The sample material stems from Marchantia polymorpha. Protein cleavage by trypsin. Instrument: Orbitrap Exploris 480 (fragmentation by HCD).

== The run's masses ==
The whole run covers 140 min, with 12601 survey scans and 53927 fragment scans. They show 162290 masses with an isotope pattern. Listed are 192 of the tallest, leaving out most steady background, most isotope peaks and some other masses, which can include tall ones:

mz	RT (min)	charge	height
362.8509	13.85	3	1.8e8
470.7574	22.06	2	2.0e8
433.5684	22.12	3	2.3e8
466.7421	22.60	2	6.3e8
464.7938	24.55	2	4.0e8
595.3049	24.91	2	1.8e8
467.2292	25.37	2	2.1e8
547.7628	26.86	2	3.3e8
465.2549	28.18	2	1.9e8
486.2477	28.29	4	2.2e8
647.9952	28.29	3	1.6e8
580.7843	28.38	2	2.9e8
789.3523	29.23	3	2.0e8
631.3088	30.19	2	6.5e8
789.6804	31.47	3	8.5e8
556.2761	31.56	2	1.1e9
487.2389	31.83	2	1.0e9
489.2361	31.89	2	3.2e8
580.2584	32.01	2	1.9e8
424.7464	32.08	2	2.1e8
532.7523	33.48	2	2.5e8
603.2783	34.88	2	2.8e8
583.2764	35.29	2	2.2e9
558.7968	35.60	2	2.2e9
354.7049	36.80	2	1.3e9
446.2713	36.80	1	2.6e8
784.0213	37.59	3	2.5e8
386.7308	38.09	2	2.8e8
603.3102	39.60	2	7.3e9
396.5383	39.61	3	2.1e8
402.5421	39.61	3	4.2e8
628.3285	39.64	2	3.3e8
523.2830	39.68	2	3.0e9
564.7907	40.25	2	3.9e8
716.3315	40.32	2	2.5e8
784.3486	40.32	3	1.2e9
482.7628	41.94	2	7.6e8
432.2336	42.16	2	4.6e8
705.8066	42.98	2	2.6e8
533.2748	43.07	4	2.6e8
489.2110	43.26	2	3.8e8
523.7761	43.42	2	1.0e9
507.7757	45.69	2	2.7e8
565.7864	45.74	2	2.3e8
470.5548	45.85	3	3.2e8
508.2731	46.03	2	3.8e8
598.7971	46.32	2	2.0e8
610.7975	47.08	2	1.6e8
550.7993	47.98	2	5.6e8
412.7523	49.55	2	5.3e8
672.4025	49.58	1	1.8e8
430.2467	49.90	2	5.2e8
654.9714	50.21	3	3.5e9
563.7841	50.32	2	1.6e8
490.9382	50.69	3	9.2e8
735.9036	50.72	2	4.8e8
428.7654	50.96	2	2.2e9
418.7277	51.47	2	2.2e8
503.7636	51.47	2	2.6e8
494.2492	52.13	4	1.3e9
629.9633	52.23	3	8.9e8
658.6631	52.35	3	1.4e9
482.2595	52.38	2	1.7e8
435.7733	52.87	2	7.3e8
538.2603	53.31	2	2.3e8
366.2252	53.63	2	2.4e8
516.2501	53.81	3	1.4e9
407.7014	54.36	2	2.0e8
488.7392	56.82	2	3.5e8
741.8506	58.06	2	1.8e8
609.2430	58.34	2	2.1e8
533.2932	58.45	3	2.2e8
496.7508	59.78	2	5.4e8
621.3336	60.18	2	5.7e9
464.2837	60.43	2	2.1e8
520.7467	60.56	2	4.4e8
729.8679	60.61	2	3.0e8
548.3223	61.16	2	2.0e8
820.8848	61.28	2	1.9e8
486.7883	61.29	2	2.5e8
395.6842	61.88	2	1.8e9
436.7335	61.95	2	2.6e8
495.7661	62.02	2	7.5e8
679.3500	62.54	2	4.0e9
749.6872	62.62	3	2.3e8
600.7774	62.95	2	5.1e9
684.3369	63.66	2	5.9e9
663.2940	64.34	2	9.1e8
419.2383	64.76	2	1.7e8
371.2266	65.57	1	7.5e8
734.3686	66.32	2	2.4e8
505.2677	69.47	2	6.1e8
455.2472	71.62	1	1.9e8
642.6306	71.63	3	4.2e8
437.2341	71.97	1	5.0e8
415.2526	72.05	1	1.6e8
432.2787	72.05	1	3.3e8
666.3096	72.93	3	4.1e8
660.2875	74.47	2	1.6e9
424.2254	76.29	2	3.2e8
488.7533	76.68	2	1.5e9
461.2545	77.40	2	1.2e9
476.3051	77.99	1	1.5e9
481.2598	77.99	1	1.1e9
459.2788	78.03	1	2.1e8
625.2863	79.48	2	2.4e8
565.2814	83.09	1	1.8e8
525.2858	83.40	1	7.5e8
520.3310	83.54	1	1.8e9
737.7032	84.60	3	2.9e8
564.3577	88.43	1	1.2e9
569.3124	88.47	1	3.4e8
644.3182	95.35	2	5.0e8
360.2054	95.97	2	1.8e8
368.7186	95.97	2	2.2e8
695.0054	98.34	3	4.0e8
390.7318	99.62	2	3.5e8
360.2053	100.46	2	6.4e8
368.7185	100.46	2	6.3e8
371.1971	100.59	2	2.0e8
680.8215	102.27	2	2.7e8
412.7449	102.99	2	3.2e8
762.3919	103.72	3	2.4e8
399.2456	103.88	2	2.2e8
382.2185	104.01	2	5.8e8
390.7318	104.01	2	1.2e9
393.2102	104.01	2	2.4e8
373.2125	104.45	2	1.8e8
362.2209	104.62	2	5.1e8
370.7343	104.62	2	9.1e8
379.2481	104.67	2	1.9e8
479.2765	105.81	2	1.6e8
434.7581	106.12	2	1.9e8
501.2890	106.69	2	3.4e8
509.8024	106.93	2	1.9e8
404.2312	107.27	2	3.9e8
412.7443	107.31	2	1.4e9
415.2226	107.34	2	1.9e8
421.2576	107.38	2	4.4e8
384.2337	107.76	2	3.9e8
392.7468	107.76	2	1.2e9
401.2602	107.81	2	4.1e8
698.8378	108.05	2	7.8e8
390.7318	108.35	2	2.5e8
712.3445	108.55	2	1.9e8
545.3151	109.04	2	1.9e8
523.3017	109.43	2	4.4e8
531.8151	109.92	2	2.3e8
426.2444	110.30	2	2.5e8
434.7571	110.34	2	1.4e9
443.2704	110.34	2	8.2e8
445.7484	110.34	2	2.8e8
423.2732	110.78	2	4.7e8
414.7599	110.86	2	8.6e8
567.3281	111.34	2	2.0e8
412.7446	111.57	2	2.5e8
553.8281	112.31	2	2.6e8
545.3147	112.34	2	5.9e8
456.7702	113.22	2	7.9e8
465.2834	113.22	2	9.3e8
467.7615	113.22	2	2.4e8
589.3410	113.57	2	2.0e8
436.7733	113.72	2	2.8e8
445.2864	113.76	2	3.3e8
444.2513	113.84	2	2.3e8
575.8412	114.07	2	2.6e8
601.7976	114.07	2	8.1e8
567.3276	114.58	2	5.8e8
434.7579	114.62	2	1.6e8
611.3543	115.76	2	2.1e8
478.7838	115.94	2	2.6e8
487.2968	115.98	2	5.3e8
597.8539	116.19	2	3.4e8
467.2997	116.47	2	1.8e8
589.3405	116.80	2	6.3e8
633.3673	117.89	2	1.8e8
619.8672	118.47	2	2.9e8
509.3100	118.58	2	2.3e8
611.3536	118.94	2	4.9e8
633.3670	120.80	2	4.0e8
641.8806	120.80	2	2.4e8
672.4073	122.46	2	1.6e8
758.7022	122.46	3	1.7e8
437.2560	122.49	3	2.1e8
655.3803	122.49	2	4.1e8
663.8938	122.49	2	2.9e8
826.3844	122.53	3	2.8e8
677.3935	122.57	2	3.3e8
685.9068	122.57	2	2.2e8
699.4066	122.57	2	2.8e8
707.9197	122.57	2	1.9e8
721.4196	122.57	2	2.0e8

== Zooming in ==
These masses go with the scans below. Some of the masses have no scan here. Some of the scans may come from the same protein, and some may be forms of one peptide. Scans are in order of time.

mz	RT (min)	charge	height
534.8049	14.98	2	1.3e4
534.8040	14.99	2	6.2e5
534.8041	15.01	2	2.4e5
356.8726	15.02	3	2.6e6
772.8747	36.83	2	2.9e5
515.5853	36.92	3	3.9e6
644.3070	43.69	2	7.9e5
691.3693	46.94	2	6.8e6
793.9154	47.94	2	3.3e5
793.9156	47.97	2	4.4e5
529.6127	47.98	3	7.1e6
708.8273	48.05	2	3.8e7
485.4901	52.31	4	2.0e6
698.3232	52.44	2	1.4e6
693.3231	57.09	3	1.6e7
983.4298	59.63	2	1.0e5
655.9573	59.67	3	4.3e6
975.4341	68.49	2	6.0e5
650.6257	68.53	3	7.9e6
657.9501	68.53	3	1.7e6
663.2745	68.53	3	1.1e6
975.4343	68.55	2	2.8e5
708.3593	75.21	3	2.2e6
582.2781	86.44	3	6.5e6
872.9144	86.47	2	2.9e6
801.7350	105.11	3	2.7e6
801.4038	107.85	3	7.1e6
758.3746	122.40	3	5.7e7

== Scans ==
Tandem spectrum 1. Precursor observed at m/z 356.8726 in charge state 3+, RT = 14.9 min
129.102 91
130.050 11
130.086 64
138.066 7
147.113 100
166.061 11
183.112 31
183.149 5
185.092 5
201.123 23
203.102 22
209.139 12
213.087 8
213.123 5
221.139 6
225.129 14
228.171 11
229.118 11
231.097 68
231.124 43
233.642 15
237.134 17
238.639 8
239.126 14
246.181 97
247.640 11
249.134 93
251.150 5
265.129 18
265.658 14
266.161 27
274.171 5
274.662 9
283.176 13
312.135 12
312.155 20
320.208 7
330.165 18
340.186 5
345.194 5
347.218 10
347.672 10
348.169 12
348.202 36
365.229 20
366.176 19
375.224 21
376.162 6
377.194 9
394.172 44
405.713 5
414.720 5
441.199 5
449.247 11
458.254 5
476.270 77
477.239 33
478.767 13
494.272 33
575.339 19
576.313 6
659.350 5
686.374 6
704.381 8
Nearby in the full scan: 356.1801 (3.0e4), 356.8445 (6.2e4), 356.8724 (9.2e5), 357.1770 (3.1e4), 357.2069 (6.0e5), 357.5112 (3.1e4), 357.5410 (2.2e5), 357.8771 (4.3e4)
Candidate peptides:
1. KHVEVTEVK, 99%
Assignments: [(147.113, "y1 +K"), (246.181, "y2 +V"), (375.224, "y3 +E"), (476.270, "y4 +T"), (238.639, "y4²⁺"), (575.339, "y5 +V"), (704.381, "y6 +E"), (266.161, "b2 +KH"), (365.229, "b3 +V"), (494.272, "b4 +E"), (247.640, "b4²⁺"), (129.102, "y1-H2O"), (130.086, "y1-NH3"), (228.171, "y2-H2O"), (686.374, "y6-H2O"), (249.134, "b2-NH3"), (347.218, "b3-H2O"), (348.202, "b3-NH3"), (239.126, "b4-NH3²⁺"), (576.313, "b5-NH3"), (183.112, "VT-H2O internal"), (201.123, "VT internal"), (203.102, "TE-CO internal"), (209.139, "HV-CO internal"), (213.087, "TE-H2O internal"), (229.118, "VE internal"), (231.097, "TE internal"), (237.134, "HV internal"), (312.155, "EVT-H2O internal"), (330.165, "EVT internal"), (348.169, "HVE-H2O internal"), (366.176, "HVE internal")]

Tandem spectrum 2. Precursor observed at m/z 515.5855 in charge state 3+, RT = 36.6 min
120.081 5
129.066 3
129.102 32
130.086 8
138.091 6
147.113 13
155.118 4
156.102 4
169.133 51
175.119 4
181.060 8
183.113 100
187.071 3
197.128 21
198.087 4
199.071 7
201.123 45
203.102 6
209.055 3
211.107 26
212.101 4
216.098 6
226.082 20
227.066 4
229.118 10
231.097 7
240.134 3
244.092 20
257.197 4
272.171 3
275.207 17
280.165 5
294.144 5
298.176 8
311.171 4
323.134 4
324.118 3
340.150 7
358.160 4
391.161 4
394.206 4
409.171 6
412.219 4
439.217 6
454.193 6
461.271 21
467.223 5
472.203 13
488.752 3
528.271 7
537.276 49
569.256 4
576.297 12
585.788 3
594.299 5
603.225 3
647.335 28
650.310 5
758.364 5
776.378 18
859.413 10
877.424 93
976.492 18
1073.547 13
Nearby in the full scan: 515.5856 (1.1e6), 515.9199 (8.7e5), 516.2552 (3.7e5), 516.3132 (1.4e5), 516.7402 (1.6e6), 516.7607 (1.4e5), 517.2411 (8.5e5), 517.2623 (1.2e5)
Candidate peptides:
1. EVENPVTEADGEKK, 99%
Assignments: [(147.113, "y1 +K"), (275.207, "y2 +K"), (461.271, "y4 +GE"), (576.297, "y5 +D"), (647.335, "y6 +A"), (776.378, "y7 +E"), (877.424, "y8 +T"), (439.217, "y8²⁺"), (976.492, "y9 +V"), (488.752, "y9²⁺"), (1073.547, "y10 +P"), (537.276, "y10²⁺"), (594.299, "y11²⁺ +N"), (229.118, "b2 +EV"), (358.160, "b3 +E"), (472.203, "b4 +N"), (569.256, "b5 +P"), (129.102, "y1-H2O"), (130.086, "y1-NH3"), (257.197, "y2-H2O"), (758.364, "y7-H2O"), (859.413, "y8-H2O"), (528.271, "y10-H2O²⁺"), (585.788, "y11-NH3²⁺"), (211.107, "b2-H2O"), (340.150, "b3-H2O"), (454.193, "b4-H2O"), (650.310, "b6-H2O"), (201.123, "a2"), (169.133, "PV-CO internal"), (187.071, "AD internal"), (197.128, "PV internal"), (203.102, "TE-CO internal"), (212.101, "NP internal"), (216.098, "EN-CO internal"), (226.082, "EN-H2O internal"), (231.097, "TE internal"), (244.092, "EN internal"), (280.165, "PVT-H2O internal"), (298.176, "PVT internal"), (311.171, "NPV internal"), (412.219, "NPVT internal")]

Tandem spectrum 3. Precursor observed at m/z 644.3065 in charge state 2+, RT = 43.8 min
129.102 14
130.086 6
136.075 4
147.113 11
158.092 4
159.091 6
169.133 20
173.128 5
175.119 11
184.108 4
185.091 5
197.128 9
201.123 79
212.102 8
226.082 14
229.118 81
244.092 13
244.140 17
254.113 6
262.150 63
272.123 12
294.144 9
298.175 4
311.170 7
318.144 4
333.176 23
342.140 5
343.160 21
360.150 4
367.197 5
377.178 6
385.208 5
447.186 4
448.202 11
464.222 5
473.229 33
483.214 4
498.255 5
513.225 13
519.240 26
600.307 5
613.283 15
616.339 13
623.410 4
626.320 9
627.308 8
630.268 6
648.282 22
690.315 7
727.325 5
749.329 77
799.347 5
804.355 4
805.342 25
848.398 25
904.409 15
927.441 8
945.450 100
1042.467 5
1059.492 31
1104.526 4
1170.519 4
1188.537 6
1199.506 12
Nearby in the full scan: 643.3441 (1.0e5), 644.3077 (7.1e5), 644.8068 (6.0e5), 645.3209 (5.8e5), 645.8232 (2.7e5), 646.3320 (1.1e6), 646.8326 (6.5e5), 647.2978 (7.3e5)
Candidate peptides:
1. VENPVTEADGEK, 99%
Assignments: [(147.113, "y1 +K"), (333.176, "y3 +GE"), (448.202, "y4 +D"), (519.240, "y5 +A"), (648.282, "y6 +E"), (749.329, "y7 +T"), (848.398, "y8 +V"), (945.450, "y9 +P"), (473.229, "y9²⁺"), (1059.492, "y10 +N"), (1188.537, "y11 +E"), (229.118, "b2 +VE"), (343.160, "b3 +N"), (129.102, "y1-H2O"), (130.086, "y1-NH3"), (630.268, "y6-H2O"), (927.441, "y9-H2O"), (464.222, "y9-H2O²⁺"), (1042.467, "y10-NH3"), (1170.519, "y11-H2O"), (201.123, "a2"), (169.133, "PV-CO internal"), (184.108, "NP-CO internal"), (197.128, "PV internal"), (212.102, "NP internal"), (226.082, "EN-H2O internal"), (244.092, "EN internal"), (298.175, "PVT internal"), (311.170, "NPV internal"), (498.255, "PVTEA internal"), (613.283, "PVTEAD internal")]

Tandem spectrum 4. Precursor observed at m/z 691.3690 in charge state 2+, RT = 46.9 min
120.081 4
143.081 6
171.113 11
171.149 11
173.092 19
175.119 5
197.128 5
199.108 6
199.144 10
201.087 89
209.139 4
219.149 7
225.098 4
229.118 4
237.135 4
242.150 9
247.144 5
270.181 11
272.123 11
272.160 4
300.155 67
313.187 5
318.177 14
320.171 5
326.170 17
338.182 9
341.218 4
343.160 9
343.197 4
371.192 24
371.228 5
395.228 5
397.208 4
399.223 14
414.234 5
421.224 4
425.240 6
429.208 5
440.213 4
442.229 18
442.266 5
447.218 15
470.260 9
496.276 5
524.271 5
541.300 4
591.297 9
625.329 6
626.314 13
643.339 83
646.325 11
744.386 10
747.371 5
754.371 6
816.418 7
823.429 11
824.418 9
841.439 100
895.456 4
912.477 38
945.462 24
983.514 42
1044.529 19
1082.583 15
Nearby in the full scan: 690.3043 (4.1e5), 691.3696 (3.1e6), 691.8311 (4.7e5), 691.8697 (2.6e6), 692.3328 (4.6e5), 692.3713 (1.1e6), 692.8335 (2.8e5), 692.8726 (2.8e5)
Candidate peptides:
1. AEVVAAPTPVENGK, 99%
Assignments: [(318.177, "y3 +NGK"), (447.218, "y4 +E"), (643.339, "y6 +PV"), (744.386, "y7 +T"), (841.439, "y8 +P"), (421.224, "y8²⁺"), (912.477, "y9 +A"), (983.514, "y10 +A"), (1082.583, "y11 +V"), (201.087, "b2 +AE"), (300.155, "b3 +V"), (399.223, "b4 +V"), (470.260, "b5 +A"), (541.300, "b6 +A"), (429.208, "y4-H2O"), (625.329, "y6-H2O"), (626.314, "y6-NH3"), (823.429, "y8-H2O"), (824.418, "y8-NH3"), (895.456, "y9-NH3"), (173.092, "a2"), (272.160, "a3"), (371.228, "a4"), (442.266, "a5"), (143.081, "AA internal"), (171.113, "VA internal"), (171.149, "VV-CO internal"), (197.128, "PV internal"), (199.108, "PT internal"), (199.144, "VV internal"), (229.118, "EV internal"), (242.150, "VAA internal"), (270.181, "VVA internal"), (326.170, "PVE internal"), (341.218, "VVAA internal"), (343.160, "VEN internal"), (395.228, "PTPV internal"), (440.213, "PVEN internal"), (524.271, "PTPVE internal")]

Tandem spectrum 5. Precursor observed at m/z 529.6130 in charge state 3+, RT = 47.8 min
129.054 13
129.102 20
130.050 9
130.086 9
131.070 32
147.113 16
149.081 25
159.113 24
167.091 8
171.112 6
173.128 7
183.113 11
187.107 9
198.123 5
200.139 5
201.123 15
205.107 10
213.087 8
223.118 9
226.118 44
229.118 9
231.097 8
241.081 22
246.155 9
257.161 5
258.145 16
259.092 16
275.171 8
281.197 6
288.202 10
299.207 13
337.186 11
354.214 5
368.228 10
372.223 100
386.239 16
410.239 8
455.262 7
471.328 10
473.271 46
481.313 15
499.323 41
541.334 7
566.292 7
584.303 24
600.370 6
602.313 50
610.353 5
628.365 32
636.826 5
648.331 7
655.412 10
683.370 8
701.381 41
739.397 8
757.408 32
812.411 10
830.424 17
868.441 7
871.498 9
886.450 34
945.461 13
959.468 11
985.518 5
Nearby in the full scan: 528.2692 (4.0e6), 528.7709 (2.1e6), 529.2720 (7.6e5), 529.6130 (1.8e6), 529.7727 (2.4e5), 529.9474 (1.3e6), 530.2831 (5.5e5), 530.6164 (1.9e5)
Candidate peptides:
1. KAVSIEEEVETPQK, 99%
Assignments: [(147.113, "y1 +K"), (275.171, "y2 +Q"), (372.223, "y3 +P"), (473.271, "y4 +T"), (602.313, "y5 +E"), (701.381, "y6 +V"), (830.424, "y7 +E"), (959.468, "y8 +E"), (200.139, "b2 +KA"), (299.207, "b3 +V"), (386.239, "b4 +S"), (499.323, "b5 +I"), (628.365, "b6 +E"), (757.408, "b7 +E"), (886.450, "b8 +E"), (985.518, "b9 +V"), (129.102, "y1-H2O"), (130.086, "y1-NH3"), (257.161, "y2-H2O"), (258.145, "y2-NH3"), (354.214, "y3-H2O"), (455.262, "y4-H2O"), (584.303, "y5-H2O"), (683.370, "y6-H2O"), (812.411, "y7-H2O"), (183.113, "b2-NH3"), (281.197, "b3-H2O"), (368.228, "b4-H2O"), (481.313, "b5-H2O"), (610.353, "b6-H2O"), (739.397, "b7-H2O"), (868.441, "b8-H2O"), (471.328, "a5"), (600.370, "a6"), (159.113, "VS-CO internal"), (171.112, "AV internal"), (173.128, "SI-CO internal"), (187.107, "VS internal"), (198.123, "PQ-CO internal"), (201.123, "SI internal"), (213.087, "ET-H2O internal"), (226.118, "PQ internal"), (229.118, "EV internal"), (231.097, "ET internal"), (241.081, "EE-H2O internal"), (259.092, "EE internal")]

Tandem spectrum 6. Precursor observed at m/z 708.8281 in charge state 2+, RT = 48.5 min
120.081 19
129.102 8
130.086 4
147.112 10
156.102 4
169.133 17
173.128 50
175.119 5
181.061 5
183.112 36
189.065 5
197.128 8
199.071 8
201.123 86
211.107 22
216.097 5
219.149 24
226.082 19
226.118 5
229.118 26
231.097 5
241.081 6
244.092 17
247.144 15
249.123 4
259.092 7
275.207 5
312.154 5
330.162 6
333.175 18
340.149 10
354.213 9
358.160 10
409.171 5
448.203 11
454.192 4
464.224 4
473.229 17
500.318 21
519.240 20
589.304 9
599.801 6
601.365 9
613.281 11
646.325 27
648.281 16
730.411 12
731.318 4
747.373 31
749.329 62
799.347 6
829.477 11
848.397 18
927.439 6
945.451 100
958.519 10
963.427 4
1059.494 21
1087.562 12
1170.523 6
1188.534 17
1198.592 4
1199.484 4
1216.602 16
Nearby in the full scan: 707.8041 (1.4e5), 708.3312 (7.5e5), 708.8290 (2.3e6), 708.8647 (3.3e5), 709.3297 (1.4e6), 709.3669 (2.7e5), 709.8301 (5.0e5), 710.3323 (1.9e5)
Relative to scan 2, the neutral mass is about 128.09 Da lighter. Recurring here: that scan's b2, b3 and y1. Moved by the same mass: scan 2's y4 to 333.175 (y3 here), y5 to 448.203 (y4 here), y6 to 519.240 (y5 here), y7 to 648.281 (y6 here), y8 to 749.329 (y7 here).
Candidate peptides:
1. EVENPVTEADGEK, 99%
Assignments: [(147.112, "y1 +K"), (333.175, "y3 +GE"), (448.203, "y4 +D"), (519.240, "y5 +A"), (648.281, "y6 +E"), (749.329, "y7 +T"), (848.397, "y8 +V"), (945.451, "y9 +P"), (473.229, "y9²⁺"), (1059.494, "y10 +N"), (1188.534, "y11 +E"), (229.118, "b2 +EV"), (358.160, "b3 +E"), (129.102, "y1-H2O"), (130.086, "y1-NH3"), (731.318, "y7-H2O"), (927.439, "y9-H2O"), (464.224, "y9-H2O²⁺"), (1170.523, "y11-H2O"), (211.107, "b2-H2O"), (340.149, "b3-H2O"), (454.192, "b4-H2O"), (201.123, "a2"), (330.162, "a3"), (169.133, "PV-CO internal"), (197.128, "PV internal"), (216.097, "EN-CO internal"), (226.082, "EN-H2O internal"), (231.097, "TE internal"), (244.092, "EN internal"), (613.281, "PVTEAD internal")]

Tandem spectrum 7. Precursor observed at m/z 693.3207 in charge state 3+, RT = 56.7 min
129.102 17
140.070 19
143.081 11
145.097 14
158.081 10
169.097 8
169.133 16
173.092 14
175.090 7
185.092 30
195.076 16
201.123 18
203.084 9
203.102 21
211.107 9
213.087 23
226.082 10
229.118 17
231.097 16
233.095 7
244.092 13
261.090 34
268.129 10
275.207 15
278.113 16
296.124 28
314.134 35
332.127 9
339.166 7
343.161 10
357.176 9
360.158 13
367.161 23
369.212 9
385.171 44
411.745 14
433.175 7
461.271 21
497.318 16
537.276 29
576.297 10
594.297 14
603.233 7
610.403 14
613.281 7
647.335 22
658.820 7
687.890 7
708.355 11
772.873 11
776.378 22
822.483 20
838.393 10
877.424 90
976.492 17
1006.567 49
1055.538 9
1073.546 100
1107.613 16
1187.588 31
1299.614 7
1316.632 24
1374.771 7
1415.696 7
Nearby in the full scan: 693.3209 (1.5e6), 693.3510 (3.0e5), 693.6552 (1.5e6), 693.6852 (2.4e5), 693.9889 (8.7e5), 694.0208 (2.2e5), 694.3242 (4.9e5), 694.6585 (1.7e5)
Compared with scan 2, the neutral mass is about 533.21 Da heavier. The peaks in common include scan 2's y5, y6, y7, y8, y9, y10, y10²⁺ and y11²⁺.
Candidate peptides:
1. ETTAMEVENPVTEADGEKK, 99%
Assignments: [(275.207, "y2 +KK"), (461.271, "y4 +GE"), (576.297, "y5 +D"), (647.335, "y6 +A"), (776.378, "y7 +E"), (877.424, "y8 +T"), (976.492, "y9 +V"), (1073.546, "y10 +P"), (537.276, "y10²⁺"), (1187.588, "y11 +N"), (594.297, "y11²⁺"), (1316.632, "y12 +E"), (658.820, "y12²⁺"), (1415.696, "y13 +V"), (708.355, "y13²⁺"), (772.873, "y14²⁺ +E"), (838.393, "y15²⁺ +M"), (231.097, "b2 +ET"), (129.102, "y1-H2O"), (1055.538, "y10-H2O"), (1299.614, "y12-NH3"), (213.087, "b2-H2O"), (314.134, "b3-H2O"), (385.171, "b4-H2O"), (203.102, "a2"), (145.097, "TA-CO internal"), (173.092, "TA internal"), (175.090, "AM-CO internal"), (201.123, "VT internal"), (203.084, "AM internal"), (211.107, "EV-H2O internal"), (226.082, "EN-H2O internal"), (229.118, "EV internal"), (233.095, "ME-CO internal"), (244.092, "EN internal"), (261.090, "ME internal"), (332.127, "AME internal"), (343.161, "VEN internal"), (360.158, "MEV internal"), (433.175, "TAME internal"), (613.281, "PVTEAD internal")]

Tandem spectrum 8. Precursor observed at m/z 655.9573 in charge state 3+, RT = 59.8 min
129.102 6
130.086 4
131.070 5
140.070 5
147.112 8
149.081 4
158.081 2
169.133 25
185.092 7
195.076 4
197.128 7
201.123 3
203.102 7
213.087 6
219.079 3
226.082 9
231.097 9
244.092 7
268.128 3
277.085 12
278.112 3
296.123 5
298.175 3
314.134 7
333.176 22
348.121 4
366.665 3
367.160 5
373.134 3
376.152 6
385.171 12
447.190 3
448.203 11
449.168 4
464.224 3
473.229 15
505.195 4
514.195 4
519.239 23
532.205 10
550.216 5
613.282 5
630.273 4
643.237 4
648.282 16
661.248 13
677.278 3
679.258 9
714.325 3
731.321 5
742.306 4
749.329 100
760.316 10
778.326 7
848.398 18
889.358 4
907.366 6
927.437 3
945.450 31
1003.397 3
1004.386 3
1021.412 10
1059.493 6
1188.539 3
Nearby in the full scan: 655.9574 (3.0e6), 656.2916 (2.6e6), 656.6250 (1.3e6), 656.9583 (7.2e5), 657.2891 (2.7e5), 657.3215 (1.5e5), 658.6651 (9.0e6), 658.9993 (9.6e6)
Compared with scan 6, this peptide measures about 549.21 Da heavier. The peaks in common include scan 6's y5, y6, y7, y8, y9, y9²⁺, y10 and y11. Moved by the same mass: scan 6's b2 to 778.326 (b7 here), b3 to 907.366 (b8 here).
Candidate peptides:
1. ETTAM[Oxidation]EVENPVTEADGEK, 99%
Assignments: [(147.112, "y1 +K"), (333.176, "y3 +GE"), (448.203, "y4 +D"), (519.239, "y5 +A"), (648.282, "y6 +E"), (749.329, "y7 +T"), (848.398, "y8 +V"), (945.450, "y9 +P"), (473.229, "y9²⁺"), (1059.493, "y10 +N"), (1188.539, "y11 +E"), (231.097, "b2 +ET"), (550.216, "b5 +TAM[Oxidation]"), (679.258, "b6 +E"), (778.326, "b7 +V"), (907.366, "b8 +E"), (1021.412, "b9 +N"), (129.102, "y1-H2O"), (130.086, "y1-NH3"), (630.273, "y6-H2O"), (731.321, "y7-H2O"), (927.437, "y9-H2O"), (464.224, "y9-H2O²⁺"), (213.087, "b2-H2O"), (314.134, "b3-H2O"), (385.171, "b4-H2O"), (532.205, "b5-H2O"), (661.248, "b6-H2O"), (714.325, "b7-CH4SO"), (760.316, "b7-H2O"), (889.358, "b8-H2O"), (1003.397, "b9-H2O"), (1004.386, "b9-NH3"), (203.102, "a2"), (169.133, "PV-CO internal"), (197.128, "PV internal"), (201.123, "VT internal"), (219.079, "AM[Oxidation] internal"), (226.082, "EN-H2O internal"), (244.092, "EN internal"), (277.085, "M[Oxidation]E internal"), (298.175, "PVT internal"), (348.121, "AM[Oxidation]E internal"), (373.134, "EADG internal"), (376.152, "M[Oxidation]EV internal"), (447.190, "AM[Oxidation]EV internal"), (449.168, "TAM[Oxidation]E internal"), (505.195, "M[Oxidation]EVE internal"), (613.282, "PVTEAD internal")]

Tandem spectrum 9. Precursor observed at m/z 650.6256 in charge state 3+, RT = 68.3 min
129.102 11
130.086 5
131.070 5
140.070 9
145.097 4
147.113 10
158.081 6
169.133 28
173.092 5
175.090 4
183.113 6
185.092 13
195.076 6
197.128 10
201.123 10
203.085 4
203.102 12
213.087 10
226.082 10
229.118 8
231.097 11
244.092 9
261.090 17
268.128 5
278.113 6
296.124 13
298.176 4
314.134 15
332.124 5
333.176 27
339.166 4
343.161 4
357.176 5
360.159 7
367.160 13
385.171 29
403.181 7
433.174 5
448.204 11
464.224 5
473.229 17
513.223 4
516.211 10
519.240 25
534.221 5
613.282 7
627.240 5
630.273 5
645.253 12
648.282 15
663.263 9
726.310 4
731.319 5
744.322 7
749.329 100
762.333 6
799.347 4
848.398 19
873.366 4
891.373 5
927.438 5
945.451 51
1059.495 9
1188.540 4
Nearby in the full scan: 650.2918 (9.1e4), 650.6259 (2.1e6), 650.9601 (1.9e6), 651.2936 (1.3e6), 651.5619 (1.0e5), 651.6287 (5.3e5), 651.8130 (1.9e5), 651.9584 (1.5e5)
Against scan 8, the neutral mass is about 16.00 Da lighter. The peaks in common include scan 8's y5, y6, y7, y8, y9, y9²⁺, y10 and y11. Shifted by that mass: that scan's b5 to 534.221, b6 to 663.263, b7 to 762.333, b8 to 891.373.
Candidate peptides:
1. ETTAMEVENPVTEADGEK, 99%
Assignments: [(147.113, "y1 +K"), (333.176, "y3 +GE"), (448.204, "y4 +D"), (519.240, "y5 +A"), (648.282, "y6 +E"), (749.329, "y7 +T"), (848.398, "y8 +V"), (945.451, "y9 +P"), (473.229, "y9²⁺"), (1059.495, "y10 +N"), (1188.540, "y11 +E"), (231.097, "b2 +ET"), (403.181, "b4 +TA"), (534.221, "b5 +M"), (663.263, "b6 +E"), (762.333, "b7 +V"), (891.373, "b8 +E"), (129.102, "y1-H2O"), (130.086, "y1-NH3"), (630.273, "y6-H2O"), (731.319, "y7-H2O"), (927.438, "y9-H2O"), (464.224, "y9-H2O²⁺"), (213.087, "b2-H2O"), (314.134, "b3-H2O"), (385.171, "b4-H2O"), (516.211, "b5-H2O"), (645.253, "b6-H2O"), (744.322, "b7-H2O"), (873.366, "b8-H2O"), (203.102, "a2"), (145.097, "TA-CO internal"), (169.133, "PV-CO internal"), (173.092, "TA internal"), (175.090, "AM-CO internal"), (183.113, "VT-H2O internal"), (197.128, "PV internal"), (201.123, "VT internal"), (203.085, "AM internal"), (226.082, "EN-H2O internal"), (229.118, "EV internal"), (244.092, "EN internal"), (261.090, "ME internal"), (298.176, "PVT internal"), (343.161, "VEN internal"), (360.159, "MEV internal"), (433.174, "TAME internal"), (613.282, "PVTEAD internal")]

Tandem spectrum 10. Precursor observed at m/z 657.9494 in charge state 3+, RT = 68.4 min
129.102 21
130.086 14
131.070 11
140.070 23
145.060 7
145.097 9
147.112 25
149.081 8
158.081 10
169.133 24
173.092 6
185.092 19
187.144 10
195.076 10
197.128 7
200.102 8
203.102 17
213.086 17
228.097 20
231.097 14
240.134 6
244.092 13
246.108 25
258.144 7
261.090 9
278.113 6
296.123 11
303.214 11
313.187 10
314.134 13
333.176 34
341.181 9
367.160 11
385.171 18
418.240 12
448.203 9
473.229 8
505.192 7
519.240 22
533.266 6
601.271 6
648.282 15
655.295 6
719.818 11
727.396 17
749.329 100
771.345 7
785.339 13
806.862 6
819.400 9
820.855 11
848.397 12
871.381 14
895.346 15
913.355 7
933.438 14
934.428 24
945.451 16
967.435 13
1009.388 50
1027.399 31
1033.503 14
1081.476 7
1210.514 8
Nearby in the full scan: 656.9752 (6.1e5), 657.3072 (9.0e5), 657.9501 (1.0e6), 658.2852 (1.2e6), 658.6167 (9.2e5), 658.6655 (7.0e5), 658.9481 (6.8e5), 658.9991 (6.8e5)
Against scan 9, the neutral mass is about 21.97 Da heavier. Recurring here: that scan's y3, y4, y5, y6, y7, y8, y9 and y9²⁺. Shifted by that mass: that scan's b8 to 913.355, y11 to 1210.514.
Candidate peptides:
1. ETTAMEVENPVTEADGEK with a sodium ion in place of a proton (+21.982 Da) (unlocalised), 90%
Assignments: [(147.112, "y1 +K"), (333.176, "y3 +GE"), (448.203, "y4 +D"), (519.240, "y5 +A"), (648.282, "y6 +E"), (749.329, "y7 +T"), (848.397, "y8 +V"), (945.451, "y9 +P"), (473.229, "y9²⁺"), (1210.514, "y11 +E[Cation:Na]N"), (655.295, "y12²⁺ +V"), (719.818, "y13²⁺ +E"), (785.339, "y14²⁺ +M"), (820.855, "y15²⁺ +A"), (871.381, "y16²⁺ +T"), (231.097, "b2 +ET"), (913.355, "b8"), (1027.399, "b9 +N"), (129.102, "y1-H2O"), (130.086, "y1-NH3"), (258.144, "y2-H2O"), (213.086, "b2-H2O"), (314.134, "b3-H2O"), (385.171, "b4-H2O"), (895.346, "b8-H2O"), (1009.388, "b9-H2O"), (203.102, "a2"), (145.097, "TA-CO internal"), (169.133, "PV-CO internal"), (173.092, "TA internal"), (197.128, "PV internal"), (244.092, "ADG internal"), (261.090, "ME internal")]

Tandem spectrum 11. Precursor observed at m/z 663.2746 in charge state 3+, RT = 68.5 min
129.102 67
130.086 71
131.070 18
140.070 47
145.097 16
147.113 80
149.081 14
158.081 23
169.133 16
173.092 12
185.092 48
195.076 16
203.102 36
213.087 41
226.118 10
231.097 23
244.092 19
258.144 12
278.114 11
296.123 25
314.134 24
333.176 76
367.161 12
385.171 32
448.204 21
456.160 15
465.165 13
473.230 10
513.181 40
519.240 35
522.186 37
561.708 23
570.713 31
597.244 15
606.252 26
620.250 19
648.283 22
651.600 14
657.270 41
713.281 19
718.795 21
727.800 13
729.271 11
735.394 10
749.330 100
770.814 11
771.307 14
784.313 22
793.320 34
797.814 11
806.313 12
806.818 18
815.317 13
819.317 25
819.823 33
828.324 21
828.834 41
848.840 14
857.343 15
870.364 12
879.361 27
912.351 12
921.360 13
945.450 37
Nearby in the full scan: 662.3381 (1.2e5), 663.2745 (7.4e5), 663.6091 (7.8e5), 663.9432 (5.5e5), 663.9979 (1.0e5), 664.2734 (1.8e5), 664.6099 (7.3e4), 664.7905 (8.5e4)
Against scan 9, the neutral mass is about 37.95 Da heavier. Recurring here: that scan's y1, y3, y4, y5, y6, y7, y9 and y9²⁺.
Candidate peptides:
1. ETTAMEVENPVTEADGEK with a calcium ion in place of two protons (+37.947 Da); the site is not settled, 90%
Assignments: [(147.113, "y1 +K"), (333.176, "y3 +GE"), (448.204, "y4 +D"), (519.240, "y5 +A"), (648.283, "y6 +E"), (749.330, "y7 +T"), (945.450, "y9 +PV"), (473.230, "y9²⁺"), (727.800, "y13²⁺"), (793.320, "y14²⁺ +M"), (828.834, "y15²⁺ +A"), (879.361, "y16²⁺ +T"), (231.097, "b2 +ET"), (129.102, "y1-H2O"), (130.086, "y1-NH3"), (258.144, "y2-H2O"), (718.795, "y13-H2O²⁺"), (784.313, "y14-H2O²⁺"), (870.364, "y16-H2O²⁺"), (213.087, "b2-H2O"), (314.134, "b3-H2O"), (385.171, "b4-H2O"), (203.102, "a2"), (657.270, "precursor-H2O³⁺"), (145.097, "TA-CO internal"), (173.092, "TA internal"), (244.092, "EN internal")]

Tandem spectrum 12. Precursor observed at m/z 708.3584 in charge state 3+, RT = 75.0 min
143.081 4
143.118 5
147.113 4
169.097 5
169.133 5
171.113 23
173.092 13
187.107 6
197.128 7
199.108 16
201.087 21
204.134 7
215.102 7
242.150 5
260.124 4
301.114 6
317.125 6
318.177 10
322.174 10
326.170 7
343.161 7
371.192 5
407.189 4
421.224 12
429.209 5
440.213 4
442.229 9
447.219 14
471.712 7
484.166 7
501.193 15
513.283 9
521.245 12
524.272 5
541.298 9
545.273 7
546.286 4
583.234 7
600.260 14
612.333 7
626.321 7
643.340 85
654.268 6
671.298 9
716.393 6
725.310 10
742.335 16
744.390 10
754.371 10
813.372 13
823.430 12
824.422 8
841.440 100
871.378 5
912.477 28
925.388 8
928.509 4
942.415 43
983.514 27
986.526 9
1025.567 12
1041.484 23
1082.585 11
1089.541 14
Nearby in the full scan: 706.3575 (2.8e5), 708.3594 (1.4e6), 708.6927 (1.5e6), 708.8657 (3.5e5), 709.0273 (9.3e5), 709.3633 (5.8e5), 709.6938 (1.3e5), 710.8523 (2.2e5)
Against scan 4, the neutral mass is about 741.33 Da heavier. Shared peaks include scan 4's y4, y6, y7, y8, y8²⁺, y9, y10 and y11. Moved by the same mass: scan 4's b3 to 1041.484 (b11 here).
Candidate peptides:
1. AEDNAVAAAEVVAAPTPVENGK, 99%
Assignments: [(147.113, "y1 +K"), (204.134, "y2 +G"), (318.177, "y3 +N"), (447.219, "y4 +E"), (546.286, "y5 +V"), (643.340, "y6 +P"), (322.174, "y6²⁺"), (744.390, "y7 +T"), (841.440, "y8 +P"), (421.224, "y8²⁺"), (912.477, "y9 +A"), (983.514, "y10 +A"), (1082.585, "y11 +V"), (201.087, "b2 +AE"), (501.193, "b5 +DNA"), (600.260, "b6 +V"), (671.298, "b7 +A"), (742.335, "b8 +A"), (813.372, "b9 +A"), (942.415, "b10 +E"), (1041.484, "b11 +V"), (187.107, "y2-NH3"), (429.209, "y4-H2O"), (823.430, "y8-H2O"), (484.166, "b5-NH3"), (583.234, "b6-NH3"), (654.268, "b7-NH3"), (725.310, "b8-NH3"), (925.388, "b10-NH3"), (173.092, "a2"), (143.081, "AA internal"), (143.118, "AV-CO internal"), (169.097, "AP internal"), (169.133, "PV-CO internal"), (171.113, "AV internal"), (197.128, "PV internal"), (199.108, "PT internal"), (242.150, "AVA internal"), (301.114, "DNA internal"), (326.170, "PVE internal"), (343.161, "VEN internal"), (371.192, "AAEV internal"), (440.213, "PVEN internal"), (524.272, "PTPVE internal")]

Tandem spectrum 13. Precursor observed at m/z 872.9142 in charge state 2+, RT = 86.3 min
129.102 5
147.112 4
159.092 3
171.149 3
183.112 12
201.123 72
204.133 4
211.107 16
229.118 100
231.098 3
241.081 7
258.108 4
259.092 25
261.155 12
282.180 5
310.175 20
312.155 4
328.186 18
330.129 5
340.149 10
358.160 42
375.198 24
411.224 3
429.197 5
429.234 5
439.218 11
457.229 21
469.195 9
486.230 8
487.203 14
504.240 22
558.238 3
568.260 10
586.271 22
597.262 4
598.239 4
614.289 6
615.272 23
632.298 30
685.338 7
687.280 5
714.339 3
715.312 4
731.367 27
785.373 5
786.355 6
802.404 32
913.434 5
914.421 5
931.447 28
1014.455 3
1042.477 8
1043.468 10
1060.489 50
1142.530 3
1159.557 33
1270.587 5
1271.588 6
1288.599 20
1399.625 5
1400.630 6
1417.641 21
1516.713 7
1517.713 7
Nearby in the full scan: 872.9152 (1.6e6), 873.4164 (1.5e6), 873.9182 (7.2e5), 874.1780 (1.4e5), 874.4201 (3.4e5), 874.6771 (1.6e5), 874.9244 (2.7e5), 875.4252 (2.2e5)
Candidate peptides:
1. EVVEEVEEAVQENGGK, 99%
Assignments: [(147.112, "y1 +K"), (204.133, "y2 +G"), (261.155, "y3 +G"), (375.198, "y4 +N"), (504.240, "y5 +E"), (632.298, "y6 +Q"), (731.367, "y7 +V"), (802.404, "y8 +A"), (931.447, "y9 +E"), (1060.489, "y10 +E"), (1159.557, "y11 +V"), (1288.599, "y12 +E"), (1417.641, "y13 +E"), (1516.713, "y14 +V"), (229.118, "b2 +EV"), (328.186, "b3 +V"), (457.229, "b4 +E"), (586.271, "b5 +E"), (685.338, "b6 +V"), (1014.455, "b9 +EEA"), (129.102, "y1-H2O"), (486.230, "y5-H2O"), (614.289, "y6-H2O"), (615.272, "y6-NH3"), (714.339, "y7-NH3"), (785.373, "y8-NH3"), (913.434, "y9-H2O"), (914.421, "y9-NH3"), (1042.477, "y10-H2O"), (1043.468, "y10-NH3"), (1142.530, "y11-NH3"), (1270.587, "y12-H2O"), (1399.625, "y13-H2O"), (211.107, "b2-H2O"), (310.175, "b3-H2O"), (439.218, "b4-H2O"), (568.260, "b5-H2O"), (201.123, "a2"), (429.234, "a4"), (231.098, "EE-CO internal"), (241.081, "EE-H2O internal"), (258.108, "QE internal"), (259.092, "EE internal"), (330.129, "EEA internal"), (340.149, "VEE-H2O internal"), (358.160, "VEE internal"), (429.197, "VEEA internal"), (487.203, "EEVE internal"), (1271.588, "y12-H2O isotope"), (1400.630, "y13-H2O isotope"), (1517.713, "y14 isotope")]

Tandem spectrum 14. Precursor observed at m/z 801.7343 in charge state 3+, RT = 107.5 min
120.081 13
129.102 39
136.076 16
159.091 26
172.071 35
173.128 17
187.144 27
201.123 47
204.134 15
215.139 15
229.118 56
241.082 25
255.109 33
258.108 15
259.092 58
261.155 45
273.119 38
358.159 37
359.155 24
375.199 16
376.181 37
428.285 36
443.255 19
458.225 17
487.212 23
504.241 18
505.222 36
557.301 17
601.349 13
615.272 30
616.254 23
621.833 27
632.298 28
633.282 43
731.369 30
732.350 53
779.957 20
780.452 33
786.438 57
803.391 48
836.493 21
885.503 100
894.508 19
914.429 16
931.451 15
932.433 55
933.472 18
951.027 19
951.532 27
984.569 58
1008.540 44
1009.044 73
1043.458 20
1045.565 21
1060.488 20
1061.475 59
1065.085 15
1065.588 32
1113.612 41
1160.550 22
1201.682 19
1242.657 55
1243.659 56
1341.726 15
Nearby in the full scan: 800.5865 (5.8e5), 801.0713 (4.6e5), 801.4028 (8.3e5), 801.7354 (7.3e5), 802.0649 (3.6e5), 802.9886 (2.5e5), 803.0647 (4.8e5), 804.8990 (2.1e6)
Candidate peptides:
1. KTVVTQEVVEEVEEAVQEN[Deamidated]GGK selected as M+1, 90%
Assignments: [(204.134, "y2 +GK"), (261.155, "y3 +G"), (376.181, "y4 +N[Deamidated]"), (505.222, "y5 +E"), (633.282, "y6 +Q"), (732.350, "y7 +V"), (803.391, "y8 +A"), (932.433, "y9 +E"), (1061.475, "y10 +E"), (1160.550, "y11 +V"), (428.285, "b4"), (786.438, "b7 +TQE"), (885.503, "b8 +V"), (443.255, "b8²⁺"), (984.569, "b9 +V"), (1113.612, "b10 +E"), (1242.657, "b11 +E"), (621.833, "b11²⁺"), (1341.726, "b12 +V"), (129.102, "y1-H2O"), (359.155, "y4-NH3"), (487.212, "y5-H2O"), (615.272, "y6-H2O"), (616.254, "y6-NH3"), (914.429, "y9-H2O"), (1043.458, "y10-H2O"), (173.128, "TV-CO internal"), (201.123, "TV internal"), (229.118, "EV internal"), (241.082, "EE-H2O internal"), (258.108, "QE internal"), (259.092, "EE internal"), (358.159, "VEE internal"), (458.225, "VTQE internal"), (1243.659, "b11 isotope")]

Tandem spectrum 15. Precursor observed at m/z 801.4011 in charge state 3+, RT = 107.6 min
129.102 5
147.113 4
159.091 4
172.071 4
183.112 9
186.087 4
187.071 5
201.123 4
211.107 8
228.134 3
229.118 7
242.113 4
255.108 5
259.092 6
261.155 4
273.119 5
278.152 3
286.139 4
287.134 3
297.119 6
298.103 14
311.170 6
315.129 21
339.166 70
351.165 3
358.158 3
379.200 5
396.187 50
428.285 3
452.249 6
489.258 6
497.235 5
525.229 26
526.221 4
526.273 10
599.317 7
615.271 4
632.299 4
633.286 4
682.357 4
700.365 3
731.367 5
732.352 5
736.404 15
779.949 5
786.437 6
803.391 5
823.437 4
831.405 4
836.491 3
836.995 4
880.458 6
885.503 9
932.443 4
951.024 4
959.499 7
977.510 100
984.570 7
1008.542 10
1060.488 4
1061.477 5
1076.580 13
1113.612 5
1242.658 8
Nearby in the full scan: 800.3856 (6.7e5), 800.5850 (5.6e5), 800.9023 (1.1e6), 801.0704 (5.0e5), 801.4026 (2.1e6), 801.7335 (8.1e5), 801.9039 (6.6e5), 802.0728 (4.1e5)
Candidate peptides:
1. KTVVTQEVVEEVEEAVQEN[Deamidated]GGK, 80%
2. KTVVTQEVVEEVEEAVQ[Deamidated]ENGGK, 10%
Assignments for the first candidate: [(147.113, "y1 +K"), (261.155, "y3 +GG"), (633.286, "y6 +QEN[Deamidated]"), (732.352, "y7 +V"), (803.391, "y8 +A"), (932.443, "y9 +E"), (1061.477, "y10 +E"), (428.285, "b4"), (786.437, "b7 +TQE"), (885.503, "b8 +V"), (984.570, "b9 +V"), (1113.612, "b10 +E"), (1242.658, "b11 +E"), (129.102, "y1-H2O"), (615.271, "y6-H2O")]

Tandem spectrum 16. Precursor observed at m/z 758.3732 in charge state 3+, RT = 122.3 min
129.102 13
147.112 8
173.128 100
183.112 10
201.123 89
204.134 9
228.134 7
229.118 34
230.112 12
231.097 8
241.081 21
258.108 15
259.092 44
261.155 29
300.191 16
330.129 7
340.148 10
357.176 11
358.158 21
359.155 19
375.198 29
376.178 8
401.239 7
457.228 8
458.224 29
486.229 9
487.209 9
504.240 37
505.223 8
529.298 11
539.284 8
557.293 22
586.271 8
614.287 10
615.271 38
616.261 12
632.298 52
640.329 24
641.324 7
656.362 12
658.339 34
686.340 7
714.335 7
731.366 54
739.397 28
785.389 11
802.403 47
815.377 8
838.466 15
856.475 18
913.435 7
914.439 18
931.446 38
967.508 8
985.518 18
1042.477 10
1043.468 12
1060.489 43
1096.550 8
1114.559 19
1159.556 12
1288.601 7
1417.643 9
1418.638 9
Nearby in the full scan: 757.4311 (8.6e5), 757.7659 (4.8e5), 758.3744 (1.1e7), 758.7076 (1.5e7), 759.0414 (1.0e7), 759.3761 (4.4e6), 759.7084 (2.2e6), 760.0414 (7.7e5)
Compared with scan 13, the neutral mass is about 528.28 Da heavier. The peaks in common include scan 13's y6, y7, y8, y9, y10, y11, y12 and y13. Moved by the same mass: scan 13's b3 to 856.475 (b8 here), b4 to 985.518 (b9 here), b5 to 1114.559 (b10 here).
Candidate peptides:
1. TVVTQEVVEEVEEAVQENGGK, 99%
Assignments: [(147.112, "y1 +K"), (204.134, "y2 +G"), (261.155, "y3 +G"), (375.198, "y4 +N"), (504.240, "y5 +E"), (632.298, "y6 +Q"), (731.366, "y7 +V"), (802.403, "y8 +A"), (931.446, "y9 +E"), (1060.489, "y10 +E"), (1159.556, "y11 +V"), (1288.601, "y12 +E"), (1417.643, "y13 +E"), (201.123, "b2 +TV"), (300.191, "b3 +V"), (401.239, "b4 +T"), (529.298, "b5 +Q"), (658.339, "b6 +E"), (856.475, "b8 +VV"), (985.518, "b9 +E"), (1114.559, "b10 +E"), (129.102, "y1-H2O"), (486.229, "y5-H2O"), (487.209, "y5-NH3"), (614.287, "y6-H2O"), (615.271, "y6-NH3"), (714.335, "y7-NH3"), (913.435, "y9-H2O"), (1042.477, "y10-H2O"), (1043.468, "y10-NH3"), (183.112, "b2-H2O"), (640.329, "b6-H2O"), (739.397, "b7-H2O"), (838.466, "b8-H2O"), (967.508, "b9-H2O"), (1096.550, "b10-H2O"), (173.128, "a2"), (228.134, "VQ internal"), (229.118, "EV internal"), (230.112, "TQ internal"), (231.097, "EE-CO internal"), (241.081, "EE-H2O internal"), (258.108, "QE internal"), (259.092, "EE internal"), (330.129, "EEA internal"), (340.148, "VEE-H2O internal"), (357.176, "QEV internal"), (358.158, "VEE internal"), (359.155, "TQE internal"), (457.228, "EVVE internal"), (458.224, "VTQE internal"), (1418.638, "y13 isotope")]

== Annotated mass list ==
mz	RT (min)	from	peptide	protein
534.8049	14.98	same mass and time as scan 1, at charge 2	KHVEVTEVK	Nucleolar protein 56 (A0A176VUP9)
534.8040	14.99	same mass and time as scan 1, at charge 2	KHVEVTEVK	Nucleolar protein 56 (A0A176VUP9)
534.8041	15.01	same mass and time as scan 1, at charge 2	KHVEVTEVK	Nucleolar protein 56 (A0A176VUP9)
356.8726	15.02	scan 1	KHVEVTEVK	Nucleolar protein 56 (A0A176VUP9)
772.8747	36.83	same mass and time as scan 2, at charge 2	EVENPVTEADGEKK	Nucleolar protein 56 (A0A176VUP9)
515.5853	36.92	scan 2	EVENPVTEADGEKK	Nucleolar protein 56 (A0A176VUP9)
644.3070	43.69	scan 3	VENPVTEADGEK	Nucleolar protein 56 (A0A176VUP9)
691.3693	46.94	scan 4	AEVVAAPTPVENGK	Nucleolar protein 56 (A0A176VUP9)
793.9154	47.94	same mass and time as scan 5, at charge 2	KAVSIEEEVETPQK	Nucleolar protein 56 (A0A176VUP9)
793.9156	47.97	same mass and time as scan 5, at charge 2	KAVSIEEEVETPQK	Nucleolar protein 56 (A0A176VUP9)
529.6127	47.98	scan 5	KAVSIEEEVETPQK	Nucleolar protein 56 (A0A176VUP9)
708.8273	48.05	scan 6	EVENPVTEADGEK	Nucleolar protein 56 (A0A176VUP9)
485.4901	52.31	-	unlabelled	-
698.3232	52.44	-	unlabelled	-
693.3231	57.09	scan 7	ETTAMEVENPVTEADGEKK	Nucleolar protein 56 (A0A176VUP9)
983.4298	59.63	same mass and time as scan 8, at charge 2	ETTAM[Oxidation]EVENPVTEADGEK	Nucleolar protein 56 (A0A176VUP9)
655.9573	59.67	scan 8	ETTAM[Oxidation]EVENPVTEADGEK	Nucleolar protein 56 (A0A176VUP9)
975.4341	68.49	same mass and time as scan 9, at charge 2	ETTAMEVENPVTEADGEK	Nucleolar protein 56 (A0A176VUP9)
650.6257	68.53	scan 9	ETTAMEVENPVTEADGEK	Nucleolar protein 56 (A0A176VUP9)
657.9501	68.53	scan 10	ETTAMEVENPVTEADGEK with a sodium ion in place of a proton (+21.982 Da); the site is not settled	Nucleolar protein 56 (A0A176VUP9)
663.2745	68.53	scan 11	ETTAMEVENPVTEADGEK + a calcium ion in place of two protons (+37.947 Da) (site open)	Nucleolar protein 56 (A0A176VUP9)
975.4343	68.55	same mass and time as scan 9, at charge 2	ETTAMEVENPVTEADGEK	Nucleolar protein 56 (A0A176VUP9)
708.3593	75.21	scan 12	AEDNAVAAAEVVAAPTPVENGK	Nucleolar protein 56 (A0A176VUP9)
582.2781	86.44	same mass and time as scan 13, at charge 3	EVVEEVEEAVQENGGK	Nucleolar protein 56 (A0A176VUP9)
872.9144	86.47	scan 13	EVVEEVEEAVQENGGK	Nucleolar protein 56 (A0A176VUP9)
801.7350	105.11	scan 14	KTVVTQEVVEEVEEAVQEN[Deamidated]GGK selected as M+1	Nucleolar protein 56 (A0A176VUP9)
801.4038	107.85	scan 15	KTVVTQEVVEEVEEAVQEN[Deamidated]GGK (site uncertain)	Nucleolar protein 56 (A0A176VUP9)
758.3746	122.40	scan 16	TVVTQEVVEEVEEAVQENGGK	Nucleolar protein 56 (A0A176VUP9)

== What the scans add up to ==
- Scans 1, 2, 3, 4, 5, 6, 7, 8, 9, 10, 11, 12, 13, 14, 15 and 16: 12 peptides of Nucleolar protein 56 (AXG93_2415s1090, A0A176VUP9). These scans cover residues 506-524, 534-555, 560-581 and 586-607 of its 618 residues.